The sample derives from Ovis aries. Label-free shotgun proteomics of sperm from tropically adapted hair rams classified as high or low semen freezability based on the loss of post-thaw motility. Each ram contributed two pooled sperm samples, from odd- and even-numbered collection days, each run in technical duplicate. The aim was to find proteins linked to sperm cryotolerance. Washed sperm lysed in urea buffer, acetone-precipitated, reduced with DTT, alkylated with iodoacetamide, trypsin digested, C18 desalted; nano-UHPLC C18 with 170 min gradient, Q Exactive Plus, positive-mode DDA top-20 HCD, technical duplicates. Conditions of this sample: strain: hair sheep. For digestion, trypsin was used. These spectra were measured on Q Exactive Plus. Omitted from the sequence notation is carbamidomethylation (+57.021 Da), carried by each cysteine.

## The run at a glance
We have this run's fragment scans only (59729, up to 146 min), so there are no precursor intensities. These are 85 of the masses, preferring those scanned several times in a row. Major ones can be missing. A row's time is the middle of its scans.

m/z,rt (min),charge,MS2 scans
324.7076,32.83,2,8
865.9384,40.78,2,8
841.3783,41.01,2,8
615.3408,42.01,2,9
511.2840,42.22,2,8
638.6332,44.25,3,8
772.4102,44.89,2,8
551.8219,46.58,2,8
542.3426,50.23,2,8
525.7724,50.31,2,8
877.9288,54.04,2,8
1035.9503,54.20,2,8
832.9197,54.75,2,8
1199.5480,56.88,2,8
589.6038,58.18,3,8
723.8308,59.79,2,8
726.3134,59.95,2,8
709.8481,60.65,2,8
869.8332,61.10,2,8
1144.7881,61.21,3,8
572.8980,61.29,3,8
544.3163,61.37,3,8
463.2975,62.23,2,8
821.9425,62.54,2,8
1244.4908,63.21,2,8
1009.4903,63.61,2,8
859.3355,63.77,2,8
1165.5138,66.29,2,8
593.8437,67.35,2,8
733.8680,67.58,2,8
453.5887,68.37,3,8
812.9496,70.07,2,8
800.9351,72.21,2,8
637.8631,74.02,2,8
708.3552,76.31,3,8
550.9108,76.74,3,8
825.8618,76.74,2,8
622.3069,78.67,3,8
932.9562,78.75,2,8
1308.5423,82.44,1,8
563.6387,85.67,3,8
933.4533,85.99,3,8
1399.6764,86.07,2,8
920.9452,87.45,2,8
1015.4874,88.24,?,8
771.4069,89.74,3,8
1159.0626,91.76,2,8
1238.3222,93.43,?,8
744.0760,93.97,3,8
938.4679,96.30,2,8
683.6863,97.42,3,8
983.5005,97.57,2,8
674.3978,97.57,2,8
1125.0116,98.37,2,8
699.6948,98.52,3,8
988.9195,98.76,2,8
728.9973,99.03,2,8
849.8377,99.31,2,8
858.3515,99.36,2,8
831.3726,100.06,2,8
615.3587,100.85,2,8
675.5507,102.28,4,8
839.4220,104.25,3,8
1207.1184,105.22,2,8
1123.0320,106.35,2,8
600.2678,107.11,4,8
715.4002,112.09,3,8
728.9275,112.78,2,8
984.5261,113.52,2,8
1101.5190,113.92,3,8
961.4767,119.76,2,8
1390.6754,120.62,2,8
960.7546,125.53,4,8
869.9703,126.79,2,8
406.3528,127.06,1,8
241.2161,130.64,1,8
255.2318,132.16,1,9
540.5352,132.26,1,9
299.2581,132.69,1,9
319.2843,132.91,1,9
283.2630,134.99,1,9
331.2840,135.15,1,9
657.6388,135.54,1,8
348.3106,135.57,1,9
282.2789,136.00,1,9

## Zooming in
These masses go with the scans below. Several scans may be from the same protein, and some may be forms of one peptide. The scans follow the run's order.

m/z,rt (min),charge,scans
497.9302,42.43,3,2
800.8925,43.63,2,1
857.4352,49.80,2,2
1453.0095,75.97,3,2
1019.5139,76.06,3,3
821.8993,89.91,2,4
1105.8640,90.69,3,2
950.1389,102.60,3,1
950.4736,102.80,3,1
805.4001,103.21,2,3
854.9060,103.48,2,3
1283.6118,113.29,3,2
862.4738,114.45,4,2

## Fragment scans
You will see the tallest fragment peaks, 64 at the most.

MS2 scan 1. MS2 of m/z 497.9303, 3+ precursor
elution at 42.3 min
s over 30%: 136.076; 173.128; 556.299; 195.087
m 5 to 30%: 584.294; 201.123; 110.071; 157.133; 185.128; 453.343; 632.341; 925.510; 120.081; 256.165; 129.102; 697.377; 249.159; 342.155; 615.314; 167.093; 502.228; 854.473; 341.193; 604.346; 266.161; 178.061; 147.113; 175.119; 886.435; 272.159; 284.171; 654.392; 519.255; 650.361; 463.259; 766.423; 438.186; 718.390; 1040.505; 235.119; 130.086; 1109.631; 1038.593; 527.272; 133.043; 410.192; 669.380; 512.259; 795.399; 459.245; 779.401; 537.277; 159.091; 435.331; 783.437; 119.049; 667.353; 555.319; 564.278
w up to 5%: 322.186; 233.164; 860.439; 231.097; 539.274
Peaks accounted for: 147.113 = y(1) +K; 284.171 = y(2) +H; 341.193 = y(3) +G; 527.272 = y(4) +W; 584.294 = y(5) +G; 697.377 = y(6) +I; 860.439 = y(7) +Y; 519.255 = b(4); 632.341 = b(5) +I; 795.399 = b(6) +Y; 129.102 = y(1)-H2O; 130.086 = y(1)-NH3; 266.161 = y(2)-H2O; 502.228 = b(4)-NH3; 615.314 = b(5)-NH3; 604.346 = a(5); 438.186 = int(GWGH); 110.071 = immonium H; 120.081 = immonium F; 136.076 = immonium Y; 159.091 = immonium W
Best candidate: KFENIYIGWGHK (prob. 0.99)
Source protein: Symplekin (JEQ12_005450, A0A836A459)
Probable co-eluting peptide: SLALAIAAEHKLEK/3 at m/z 498.63, with 201.123 = b(2); 272.159 = b(3); 654.392 = y(5); 783.437 = y(6); 854.473 = y(7); 925.510 = y(8); 1038.593 = y(9); 1109.631 = y(10)

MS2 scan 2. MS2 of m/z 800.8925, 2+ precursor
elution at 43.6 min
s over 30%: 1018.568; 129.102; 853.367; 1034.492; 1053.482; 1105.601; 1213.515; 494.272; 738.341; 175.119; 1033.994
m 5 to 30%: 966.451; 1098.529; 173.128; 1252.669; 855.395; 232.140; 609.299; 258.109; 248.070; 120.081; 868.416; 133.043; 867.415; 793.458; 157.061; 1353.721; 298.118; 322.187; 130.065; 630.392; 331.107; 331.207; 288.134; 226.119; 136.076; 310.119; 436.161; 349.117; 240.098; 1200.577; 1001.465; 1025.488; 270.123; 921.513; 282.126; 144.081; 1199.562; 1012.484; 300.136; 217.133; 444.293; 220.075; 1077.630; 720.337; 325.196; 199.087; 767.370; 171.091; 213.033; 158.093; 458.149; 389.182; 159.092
Peaks accounted for: 175.119 = y(1) +R; 444.293 = y(4) +AVV; 630.392 = y(6) +SV; 793.458 = y(7) +Y; 921.513 = y(8) +Q; 1018.568 = y(9) +P; 1105.601 = y(10) +S; 1252.669 = y(11) +F; 1353.721 = y(12) +T; 248.070 = b(2) +SC; 349.117 = b(3) +T; 158.093 = y(1)-NH3; 331.107 = b(3)-H2O; 220.075 = a(2); 389.182 = int(PQY); 120.081 = immonium F; 133.043 = immonium C(cam); 136.076 = immonium Y
Best candidate: SCTFSPQYSVAVVR (prob. 0.99)
Source protein: Symplekin (JEQ12_005450, A0A836A459)

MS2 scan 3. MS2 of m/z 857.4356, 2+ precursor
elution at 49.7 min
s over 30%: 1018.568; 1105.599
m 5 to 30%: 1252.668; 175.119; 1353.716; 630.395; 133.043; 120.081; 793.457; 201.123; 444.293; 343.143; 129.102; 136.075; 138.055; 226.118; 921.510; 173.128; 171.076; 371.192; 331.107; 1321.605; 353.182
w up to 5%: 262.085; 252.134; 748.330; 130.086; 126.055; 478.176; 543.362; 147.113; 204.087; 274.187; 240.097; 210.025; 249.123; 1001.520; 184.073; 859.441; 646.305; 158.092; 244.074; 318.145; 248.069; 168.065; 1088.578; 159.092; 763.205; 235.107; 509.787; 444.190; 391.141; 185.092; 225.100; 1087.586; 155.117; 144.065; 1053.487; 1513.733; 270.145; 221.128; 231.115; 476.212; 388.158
Against scan 2, this peptide measures about 113.09 Da heavier. The peaks in common include scan 2's y(4), y(6), y(7), y(8), y(9), y(10), y(11) and y(12).
Peaks accounted for: 175.119 = y(1) +R; 274.187 = y(2) +V; 444.293 = y(4) +AV; 543.362 = y(5) +V; 630.395 = y(6) +S; 793.457 = y(7) +Y; 921.510 = y(8) +Q; 1018.568 = y(9) +P; 509.787 = y(9)++; 1105.599 = y(10) +S; 1252.668 = y(11) +F; 1353.716 = y(12) +T; 1513.733 = y(13) +C; 201.123 = b(2) +LS; 158.092 = y(1)-NH3; 1087.586 = y(10)-H2O; 1088.578 = y(10)-NH3; 343.143 = b(3)-H2O; 444.190 = b(4)-H2O; 173.128 = a(2); 185.092 = int(SP); 221.128 = int(TF-CO); 226.118 = int(PQ); 231.115 = int(TF-H2O); 235.107 = int(FS); 244.074 = int(CT-H2O); 248.069 = int(SC); 249.123 = int(TF); 262.085 = int(CT); 476.212 = int(SPQY); 120.081 = immonium F; 133.043 = immonium C(cam); 136.075 = immonium Y
Best candidate: LSCTFSPQYSVAVVR (prob. 0.99)
Source protein: Symplekin (JEQ12_005450, A0A836A459)

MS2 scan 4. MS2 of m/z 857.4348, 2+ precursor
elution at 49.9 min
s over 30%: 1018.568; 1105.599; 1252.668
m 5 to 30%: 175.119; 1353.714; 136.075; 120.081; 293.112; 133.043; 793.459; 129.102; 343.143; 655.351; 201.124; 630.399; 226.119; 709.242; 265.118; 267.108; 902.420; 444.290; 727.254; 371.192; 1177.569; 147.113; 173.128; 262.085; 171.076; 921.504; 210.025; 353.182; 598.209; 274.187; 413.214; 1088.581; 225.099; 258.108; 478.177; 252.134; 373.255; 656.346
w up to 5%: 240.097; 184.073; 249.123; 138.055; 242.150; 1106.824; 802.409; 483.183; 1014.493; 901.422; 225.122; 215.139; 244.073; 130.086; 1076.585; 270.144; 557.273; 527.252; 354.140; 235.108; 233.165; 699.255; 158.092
Same precursor as scan 3 and at about the same time. The peaks in common include scan 3's y(1), y(2), y(4), y(7), y(9), y(10), y(11) and y(12).
Peaks accounted for: 175.119 = y(1) +R; 274.187 = y(2) +V; 373.255 = y(3) +V; 444.290 = y(4) +A; 793.459 = y(7) +YSV; 1018.568 = y(9) +PQ; 1105.599 = y(10) +S; 1252.668 = y(11) +F; 1353.714 = y(12) +T; 201.124 = b(2) +LS; 158.092 = y(1)-NH3; 1088.581 = y(10)-NH3; 343.143 = b(3)-H2O; 173.128 = a(2); 226.119 = int(PQ); 235.108 = int(FS); 244.073 = int(CT-H2O); 249.123 = int(TF); 262.085 = int(CT); 120.081 = immonium F; 133.043 = immonium C(cam); 136.075 = immonium Y
Best candidate: LSCTFSPQYSVAVVR (prob. 0.99)
Source protein: Symplekin (JEQ12_005450, A0A836A459)

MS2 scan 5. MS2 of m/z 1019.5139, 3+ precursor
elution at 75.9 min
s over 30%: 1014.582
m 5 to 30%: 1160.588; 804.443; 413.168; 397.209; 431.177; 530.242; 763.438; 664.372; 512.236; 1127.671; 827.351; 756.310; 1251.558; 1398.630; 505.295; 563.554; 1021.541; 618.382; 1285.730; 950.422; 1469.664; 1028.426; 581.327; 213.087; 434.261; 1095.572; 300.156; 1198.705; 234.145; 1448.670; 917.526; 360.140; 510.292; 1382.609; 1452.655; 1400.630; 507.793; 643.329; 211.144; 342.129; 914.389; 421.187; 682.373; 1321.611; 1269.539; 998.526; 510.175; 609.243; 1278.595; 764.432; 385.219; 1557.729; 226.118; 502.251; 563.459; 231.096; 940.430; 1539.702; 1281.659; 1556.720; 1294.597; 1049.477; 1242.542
Peaks accounted for: 234.145 = y(2) +SK; 434.261 = y(4) +TV; 505.295 = y(5) +A; 618.382 = y(6) +I; 804.443 = y(8) +GE; 917.526 = y(9) +I; 1014.582 = y(10) +P; 507.793 = y(10)++; 1127.671 = y(11) +L; 1198.705 = y(12) +A; 1285.730 = y(13) +S; 231.096 = b(2) +ET; 360.140 = b(3) +E; 431.177 = b(4) +A; 530.242 = b(5) +V; 643.329 = b(6) +I; 1251.558 = b(11); 1398.630 = b(12) +F; 1469.664 = b(13) +A; 1556.720 = b(14) +S; 213.087 = b(2)-H2O; 342.129 = b(3)-H2O; 413.168 = b(4)-H2O; 512.236 = b(5)-H2O; 827.351 = b(15)-NH3++; 502.251 = a(5); 211.144 = int(IP); 300.156 = int(EAV); 397.209 = int(PIGE); 510.175 = int(PDHC); 510.292 = int(PIGEI); 581.327 = int(PIGEIA); 609.243 = int(PDHCV); 756.310 = int(PDHCVF); 1557.729 = b(14) isotope
Best candidate: ETEAVIPDHCVFASNTSALPIGEIATVSK (prob. 0.99)
Source protein: Trifunctional enzyme subunit alpha, mitochondrial (HADHA, B6UV59)

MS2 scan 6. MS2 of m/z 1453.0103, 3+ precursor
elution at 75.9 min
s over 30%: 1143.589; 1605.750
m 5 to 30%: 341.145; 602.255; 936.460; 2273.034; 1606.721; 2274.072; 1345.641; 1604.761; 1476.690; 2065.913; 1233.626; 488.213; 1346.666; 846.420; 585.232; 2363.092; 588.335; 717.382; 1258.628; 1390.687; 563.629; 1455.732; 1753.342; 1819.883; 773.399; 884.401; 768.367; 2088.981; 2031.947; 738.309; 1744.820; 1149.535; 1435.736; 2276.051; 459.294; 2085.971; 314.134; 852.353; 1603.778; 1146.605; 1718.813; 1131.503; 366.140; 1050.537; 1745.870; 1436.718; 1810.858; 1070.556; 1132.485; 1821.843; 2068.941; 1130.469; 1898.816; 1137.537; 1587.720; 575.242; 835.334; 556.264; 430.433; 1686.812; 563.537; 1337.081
Peaks accounted for: 459.294 = y(4); 588.335 = y(5) +E; 717.382 = y(6) +E; 846.420 = y(7) +E; 1143.589 = y(10) +PTV; 1258.628 = y(11) +D; 1345.641 = y(12) +S; 1476.690 = y(13) +M; 1605.750 = y(14) +E; 1718.813 = y(15) +I; 1819.883 = y(16) +T; 2031.947 = y(18) +PD; 2088.981 = y(19) +G; 2273.034 = y(21) +PS; 1604.761 = y(29)++; 1753.342 = y(32)++ +PSL; 738.309 = b(6); 852.353 = b(7) +N; 1149.535 = b(10) +PSL; 1587.720 = y(14)-H2O; 1744.820 = y(32)-NH3++; 835.334 = b(7)-NH3; 1131.503 = b(10)-H2O; 1132.485 = b(10)-NH3; 314.134 = int(SPE); 341.145 = int(PEN); 488.213 = int(PENF); 556.264 = int(PDTIE); 602.255 = int(PENFN); 768.367 = int(PIQHEY)
Best candidate: YSPENFNPSLPAPIQHEYPSGPDTIEMSDPTVEEEQALK (prob. 0.90)
Source protein: Symplekin (JEQ12_005450, A0A836A459)

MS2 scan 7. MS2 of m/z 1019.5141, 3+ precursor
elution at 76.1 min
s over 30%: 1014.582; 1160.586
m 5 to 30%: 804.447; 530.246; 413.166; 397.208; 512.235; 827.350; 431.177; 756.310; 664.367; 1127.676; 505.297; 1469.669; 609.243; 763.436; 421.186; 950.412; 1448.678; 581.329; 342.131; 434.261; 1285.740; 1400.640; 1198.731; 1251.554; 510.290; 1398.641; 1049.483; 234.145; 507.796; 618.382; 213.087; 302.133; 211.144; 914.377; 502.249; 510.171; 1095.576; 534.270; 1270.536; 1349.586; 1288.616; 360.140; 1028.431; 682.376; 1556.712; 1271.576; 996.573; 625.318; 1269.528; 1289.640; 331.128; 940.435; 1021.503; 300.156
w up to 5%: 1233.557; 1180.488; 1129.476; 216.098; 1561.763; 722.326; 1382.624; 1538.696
The same precursor as scan 5 and at about the same time. The peaks in common include scan 5's y(4), y(5), y(6), y(8), y(10), y(10)++, y(11) and y(13).
Peaks accounted for: 234.145 = y(2) +SK; 434.261 = y(4) +TV; 505.297 = y(5) +A; 618.382 = y(6) +I; 804.447 = y(8) +GE; 1014.582 = y(10) +PI; 507.796 = y(10)++; 1127.676 = y(11) +L; 1285.740 = y(13) +SA; 360.140 = b(3) +ETE; 431.177 = b(4) +A; 530.246 = b(5) +V; 1251.554 = b(11); 1398.641 = b(12) +F; 1469.669 = b(13) +A; 1556.712 = b(14) +S; 996.573 = y(10)-H2O; 213.087 = b(2)-H2O; 342.131 = b(3)-H2O; 413.166 = b(4)-H2O; 512.235 = b(5)-H2O; 625.318 = b(6)-H2O; 1233.557 = b(11)-H2O; 1538.696 = b(14)-H2O; 502.249 = a(5); 211.144 = int(IP); 216.098 = int(NT); 300.156 = int(EAV); 302.133 = int(TEA); 397.208 = int(PIGE); 510.290 = int(PIGEI); 581.329 = int(PIGEIA); 609.243 = int(PDHCV); 756.310 = int(PDHCVF)
Best candidate: ETEAVIPDHCVFASNTSALPIGEIATVSK (prob. 0.99)
Source protein: Trifunctional enzyme subunit alpha, mitochondrial (HADHA, B6UV59)

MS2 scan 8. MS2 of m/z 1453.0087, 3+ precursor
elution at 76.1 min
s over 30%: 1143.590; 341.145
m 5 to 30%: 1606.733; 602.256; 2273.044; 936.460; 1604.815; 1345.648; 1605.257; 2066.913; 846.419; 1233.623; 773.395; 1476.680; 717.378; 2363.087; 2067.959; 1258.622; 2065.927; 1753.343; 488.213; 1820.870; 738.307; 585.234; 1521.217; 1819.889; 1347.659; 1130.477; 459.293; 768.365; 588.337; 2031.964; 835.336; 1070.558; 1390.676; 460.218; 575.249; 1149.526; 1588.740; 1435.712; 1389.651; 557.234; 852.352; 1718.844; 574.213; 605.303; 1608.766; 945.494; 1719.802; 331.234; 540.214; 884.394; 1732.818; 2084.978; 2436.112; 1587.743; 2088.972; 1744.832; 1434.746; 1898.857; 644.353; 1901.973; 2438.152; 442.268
Same precursor as scan 6 and at about the same time. Recurring here: that scan's y(11), y(12), y(13), y(16), y(18), y(19), y(21) and y(32)++.
Peaks accounted for: 331.234 = y(3) +ALK; 459.293 = y(4) +Q; 588.337 = y(5) +E; 717.378 = y(6) +E; 846.419 = y(7) +E; 945.494 = y(8) +V; 1143.590 = y(10) +PT; 1258.622 = y(11) +D; 1345.648 = y(12) +S; 1476.680 = y(13) +M; 1819.889 = y(16) +TIE; 2031.964 = y(18) +PD; 2088.972 = y(19) +G; 2273.044 = y(21) +PS; 2436.112 = y(22) +Y; 1753.343 = y(32)++; 738.307 = b(6); 852.352 = b(7) +N; 1149.526 = b(10) +PSL; 2084.978 = b(18); 442.268 = y(4)-NH3; 1587.743 = y(14)-H2O; 1744.832 = y(32)-NH3++; 574.213 = b(5)-NH3; 835.336 = b(7)-NH3; 2067.959 = b(18)-NH3; 341.145 = int(PEN); 488.213 = int(PENF); 602.256 = int(PENFN); 605.303 = int(PIQHE); 644.353 = int(PAPIQH); 768.365 = int(PIQHEY); 1588.740 = y(14)-H2O isotope
Best candidate: YSPENFNPSLPAPIQHEYPSGPDTIEMSDPTVEEEQALK (prob. 0.99)
Source protein: Symplekin (JEQ12_005450, A0A836A459)

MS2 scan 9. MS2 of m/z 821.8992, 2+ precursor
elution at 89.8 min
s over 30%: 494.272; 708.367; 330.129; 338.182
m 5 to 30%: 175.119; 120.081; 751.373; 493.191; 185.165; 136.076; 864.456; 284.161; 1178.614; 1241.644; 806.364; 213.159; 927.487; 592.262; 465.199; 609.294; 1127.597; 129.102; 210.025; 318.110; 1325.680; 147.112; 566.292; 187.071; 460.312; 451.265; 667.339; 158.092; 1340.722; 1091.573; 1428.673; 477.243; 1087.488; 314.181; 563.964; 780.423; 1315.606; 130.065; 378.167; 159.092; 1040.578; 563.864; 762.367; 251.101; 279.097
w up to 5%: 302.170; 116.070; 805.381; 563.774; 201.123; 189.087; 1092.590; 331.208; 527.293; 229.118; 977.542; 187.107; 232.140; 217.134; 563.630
Peaks accounted for: 175.119 = y(1) +R; 338.182 = y(2) +Y; 566.292 = y(4) +LD; 751.373 = y(6) +GQ; 864.456 = y(7) +I; 977.542 = y(8) +L; 1091.573 = y(9) +N; 1178.614 = y(10) +S; 1325.680 = y(11) +F; 187.071 = b(2) +DA; 318.110 = b(3) +M; 158.092 = y(1)-NH3; 120.081 = immonium F; 136.076 = immonium Y
Best candidate: DAMFSNLIGQLDYR (prob. 0.99)
Source protein: Trifunctional enzyme subunit alpha, mitochondrial (HADHA, B6UV59)
Probable co-eluting peptide: STLVNSLFLTDLYR/2 at m/z 821.45, with 189.087 = b(2); 302.170 = b(3); 451.265 = y(3); 667.339 = y(5); 780.423 = y(6); 927.487 = y(7); 1040.578 = y(8); 1241.644 = y(10); 1340.722 = y(11)

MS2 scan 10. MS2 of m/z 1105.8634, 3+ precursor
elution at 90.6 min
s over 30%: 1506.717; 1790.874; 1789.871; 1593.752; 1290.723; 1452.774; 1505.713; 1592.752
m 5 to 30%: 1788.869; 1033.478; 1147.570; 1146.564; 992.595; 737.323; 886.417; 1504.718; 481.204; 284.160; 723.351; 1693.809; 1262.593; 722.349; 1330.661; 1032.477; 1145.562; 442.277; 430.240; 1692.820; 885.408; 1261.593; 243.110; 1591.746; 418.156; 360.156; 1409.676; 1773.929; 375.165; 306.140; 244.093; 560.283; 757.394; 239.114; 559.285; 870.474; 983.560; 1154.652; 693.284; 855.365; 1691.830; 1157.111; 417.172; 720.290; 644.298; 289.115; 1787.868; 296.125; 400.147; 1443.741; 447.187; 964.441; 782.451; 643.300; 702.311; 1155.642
Peaks accounted for: none
Best candidate: no reliable match

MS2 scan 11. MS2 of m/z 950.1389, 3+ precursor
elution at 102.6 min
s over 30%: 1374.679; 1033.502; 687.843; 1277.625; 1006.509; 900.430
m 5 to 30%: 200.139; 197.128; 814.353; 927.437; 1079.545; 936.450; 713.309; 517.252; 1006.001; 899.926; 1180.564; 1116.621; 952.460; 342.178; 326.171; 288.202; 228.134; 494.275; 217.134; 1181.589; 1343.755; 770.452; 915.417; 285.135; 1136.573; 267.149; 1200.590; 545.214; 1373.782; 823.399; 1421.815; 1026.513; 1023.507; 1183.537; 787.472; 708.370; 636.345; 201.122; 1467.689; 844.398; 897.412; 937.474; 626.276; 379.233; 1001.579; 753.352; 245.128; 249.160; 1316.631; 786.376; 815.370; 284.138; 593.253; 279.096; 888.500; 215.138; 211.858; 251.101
Peaks accounted for: 288.202 = y(2) +LR; 636.345 = y(5) +ANY; 936.450 = y(8) +GNE; 1033.502 = y(9) +P; 517.252 = y(9)++; 1180.564 = y(10) +F; 1277.625 = y(11) +P; 1374.679 = y(12) +P; 687.843 = y(12)++; 915.417 = b(8); 897.412 = b(8)-H2O; 267.149 = a(2); 342.178 = int(PPF)
Best candidate: FFTGYLDAPVISYPPFPGNEANYLR (prob. 0.90)
Source protein: Symplekin (JEQ12_005450, A0A836A459)

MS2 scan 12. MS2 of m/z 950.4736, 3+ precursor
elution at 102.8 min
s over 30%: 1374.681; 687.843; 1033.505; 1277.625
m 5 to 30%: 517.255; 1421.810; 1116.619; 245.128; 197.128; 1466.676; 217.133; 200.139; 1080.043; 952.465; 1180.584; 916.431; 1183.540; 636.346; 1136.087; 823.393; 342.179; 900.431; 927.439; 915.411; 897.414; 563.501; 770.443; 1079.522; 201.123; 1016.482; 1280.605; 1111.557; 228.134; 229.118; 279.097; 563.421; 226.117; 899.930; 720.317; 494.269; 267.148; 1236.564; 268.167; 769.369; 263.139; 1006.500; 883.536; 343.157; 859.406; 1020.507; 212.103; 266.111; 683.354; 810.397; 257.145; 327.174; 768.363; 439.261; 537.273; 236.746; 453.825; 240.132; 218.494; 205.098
Peaks accounted for: 636.346 = y(5); 1033.505 = y(9); 517.255 = y(9)++; 1180.584 = y(10) +F; 1277.625 = y(11) +P; 1374.681 = y(12) +P; 687.843 = y(12)++; 769.369 = y(13)++ +Y; 1111.557 = b(10); 1016.482 = y(9)-NH3; 897.414 = b(8)-H2O; 267.148 = a(2); 197.128 = int(PV); 201.123 = int(IS); 217.133 = int(PF-CO); 229.118 = int(LD); 245.128 = int(PF); 268.167 = int(APV); 342.179 = int(PPF)
Best candidate: FFTGYLDAPVISYPPFPGNEANYLR selected as M+1 (prob. 0.90)
Source protein: Symplekin (JEQ12_005450, A0A836A459)

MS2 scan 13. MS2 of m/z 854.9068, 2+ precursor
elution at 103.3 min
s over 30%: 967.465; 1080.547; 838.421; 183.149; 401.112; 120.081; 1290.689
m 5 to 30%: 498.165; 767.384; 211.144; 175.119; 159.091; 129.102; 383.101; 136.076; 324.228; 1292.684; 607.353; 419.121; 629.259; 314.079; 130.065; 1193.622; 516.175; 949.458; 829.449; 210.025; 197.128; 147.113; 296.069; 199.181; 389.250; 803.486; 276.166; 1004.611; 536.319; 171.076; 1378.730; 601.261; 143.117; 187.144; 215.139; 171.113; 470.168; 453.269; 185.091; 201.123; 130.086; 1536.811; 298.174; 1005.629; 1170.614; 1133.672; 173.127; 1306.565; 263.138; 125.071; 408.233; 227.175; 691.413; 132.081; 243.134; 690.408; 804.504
Peaks accounted for: none
Best candidate: not identified

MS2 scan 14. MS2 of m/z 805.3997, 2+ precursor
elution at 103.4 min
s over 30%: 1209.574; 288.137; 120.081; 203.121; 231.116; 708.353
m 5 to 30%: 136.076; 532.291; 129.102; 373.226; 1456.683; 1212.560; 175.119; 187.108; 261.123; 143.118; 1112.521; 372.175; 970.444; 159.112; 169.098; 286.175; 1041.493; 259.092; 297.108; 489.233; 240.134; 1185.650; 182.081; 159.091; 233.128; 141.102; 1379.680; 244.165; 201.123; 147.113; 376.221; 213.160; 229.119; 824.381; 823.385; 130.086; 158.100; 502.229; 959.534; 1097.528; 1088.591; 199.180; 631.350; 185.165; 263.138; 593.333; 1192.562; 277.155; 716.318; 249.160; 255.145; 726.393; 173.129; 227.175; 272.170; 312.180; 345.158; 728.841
Peaks accounted for: 175.119 = y(1) +R; 708.353 = y(6); 823.385 = y(7) +D; 970.444 = y(8) +F; 1041.493 = y(9) +A; 1112.521 = y(10) +A; 1209.574 = y(11) +P; 1379.680 = y(13) +GI; 231.116 = b(2) +MV; 288.137 = b(3) +G; 203.121 = a(2); 141.102 = int(PA-CO); 169.098 = int(PA); 240.134 = int(PAA); 502.229 = int(PAAFD); 120.081 = immonium F
Best candidate: MVGIPAAFDMMLTGR (prob. 0.99)
Source protein: Trifunctional enzyme subunit alpha, mitochondrial (HADHA, B6UV59)

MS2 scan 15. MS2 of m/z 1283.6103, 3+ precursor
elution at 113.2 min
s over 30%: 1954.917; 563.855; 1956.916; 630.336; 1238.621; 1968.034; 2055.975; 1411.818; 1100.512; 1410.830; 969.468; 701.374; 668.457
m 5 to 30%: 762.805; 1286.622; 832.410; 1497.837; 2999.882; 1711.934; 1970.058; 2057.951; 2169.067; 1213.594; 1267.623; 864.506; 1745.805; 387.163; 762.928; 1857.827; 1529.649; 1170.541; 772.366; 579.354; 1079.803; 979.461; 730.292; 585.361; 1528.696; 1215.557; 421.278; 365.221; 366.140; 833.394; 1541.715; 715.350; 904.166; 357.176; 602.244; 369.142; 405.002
Peaks accounted for: 630.336 = y(5); 701.374 = y(6) +A; 832.410 = y(7) +M; 969.468 = y(8) +H; 1100.512 = y(9) +M; 1213.594 = y(10) +I; 1528.696 = y(13) +DAE; 1857.827 = y(16) +LSE; 1954.917 = y(17) +P; 2055.975 = y(18) +T; 2169.067 = y(19) +L; 1238.621 = y(22)++ +PPL; 730.292 = b(7); 357.176 = int(VEQ); 365.221 = int(GPPL); 421.278 = int(PPLL)
Best candidate: ADEGVEEVEQEVGPPLLTPLSEDAEIMHMAPWTAR selected as M+2 (prob. 0.60) / ADEGVEEVEQ(deam)EVGPPLLTPLSEDAEIMHMAPWTAR selected as M+1 (prob. 0.30)
Source protein: Symplekin (JEQ12_005450, A0A836A459)

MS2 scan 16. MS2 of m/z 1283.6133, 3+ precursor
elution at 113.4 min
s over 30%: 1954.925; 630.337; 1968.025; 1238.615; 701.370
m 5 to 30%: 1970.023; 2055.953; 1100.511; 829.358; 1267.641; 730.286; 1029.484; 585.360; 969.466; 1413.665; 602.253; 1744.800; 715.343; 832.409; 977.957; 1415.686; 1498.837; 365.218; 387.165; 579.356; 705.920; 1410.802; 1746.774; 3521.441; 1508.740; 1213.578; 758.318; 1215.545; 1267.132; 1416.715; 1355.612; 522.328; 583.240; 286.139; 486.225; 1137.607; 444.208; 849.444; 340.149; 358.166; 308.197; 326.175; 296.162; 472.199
Peaks accounted for: 630.337 = y(5); 701.370 = y(6) +A; 832.409 = y(7) +M; 969.466 = y(8) +H; 1100.511 = y(9) +M; 1213.578 = y(10) +I; 1413.665 = y(12) +AE; 1744.800 = y(15) +SED; 1954.925 = y(17) +PL; 977.957 = y(17)++; 2055.953 = y(18) +T; 1238.615 = y(22)++; 1267.132 = y(23)++ +G; 472.199 = b(5); 730.286 = b(7) +EE; 829.358 = b(8) +V; 583.240 = b(6)-H2O; 444.208 = a(5); 286.139 = int(EGV); 308.197 = int(PPL); 365.218 = int(GPPL); 522.328 = int(PPLLT); 1267.641 = y(23)++ isotope
Best candidate: ADEGVEEVEQEVGPPLLTPLSEDAEIMHMAPWTAR selected as M+2 (prob. 0.90)
Source protein: Symplekin (JEQ12_005450, A0A836A459)

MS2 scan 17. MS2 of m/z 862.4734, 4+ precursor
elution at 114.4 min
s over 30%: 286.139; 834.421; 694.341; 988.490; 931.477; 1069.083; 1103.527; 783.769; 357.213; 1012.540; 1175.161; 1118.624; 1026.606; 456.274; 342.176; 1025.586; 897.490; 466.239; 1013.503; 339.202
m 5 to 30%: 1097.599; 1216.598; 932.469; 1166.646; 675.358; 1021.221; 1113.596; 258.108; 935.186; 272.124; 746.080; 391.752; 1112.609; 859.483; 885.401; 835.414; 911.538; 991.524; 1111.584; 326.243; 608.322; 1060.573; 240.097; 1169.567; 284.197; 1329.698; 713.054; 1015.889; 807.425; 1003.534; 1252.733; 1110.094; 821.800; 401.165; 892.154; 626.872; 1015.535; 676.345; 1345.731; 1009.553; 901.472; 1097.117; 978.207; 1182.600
Peaks accounted for: none
Best candidate: no reliable match

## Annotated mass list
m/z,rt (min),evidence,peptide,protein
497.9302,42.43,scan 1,KFENIYIGWGHK,Symplekin (A0A836A459)
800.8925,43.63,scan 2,SCTFSPQYSVAVVR,Symplekin (A0A836A459)
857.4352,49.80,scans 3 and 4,LSCTFSPQYSVAVVR,Symplekin (A0A836A459)
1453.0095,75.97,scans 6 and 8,YSPENFNPSLPAPIQHEYPSGPDTIEMSDPTVEEEQALK,Symplekin (A0A836A459)
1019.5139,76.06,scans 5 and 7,ETEAVIPDHCVFASNTSALPIGEIATVSK,HADHA
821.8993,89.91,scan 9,DAMFSNLIGQLDYR,HADHA
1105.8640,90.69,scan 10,not assigned,-
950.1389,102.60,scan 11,FFTGYLDAPVISYPPFPGNEANYLR,Symplekin (A0A836A459)
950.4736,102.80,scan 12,FFTGYLDAPVISYPPFPGNEANYLR selected as M+1,Symplekin (A0A836A459)
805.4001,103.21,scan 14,MVGIPAAFDMMLTGR,HADHA
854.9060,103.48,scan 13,not assigned,-
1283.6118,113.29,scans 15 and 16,ADEGVEEVEQEVGPPLLTPLSEDAEIMHMAPWTAR selected as M+2,Symplekin (A0A836A459)
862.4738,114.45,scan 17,not assigned,-

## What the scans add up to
- Scans 1, 2, 3, 4, 6, 8, 11, 12, 15 and 16: 6 peptides of Symplekin (JEQ12_005450, A0A836A459). These scans cover residues 1675-1699, 1793-1842 and 1857-1907 of its 1934 residues.
- Scans 5, 7, 9 and 14: 3 peptides of Trifunctional enzyme subunit alpha, mitochondrial (HADHA, B6UV59). These scans cover residues 191-205, 423-436 and 461-489 of its 763 residues.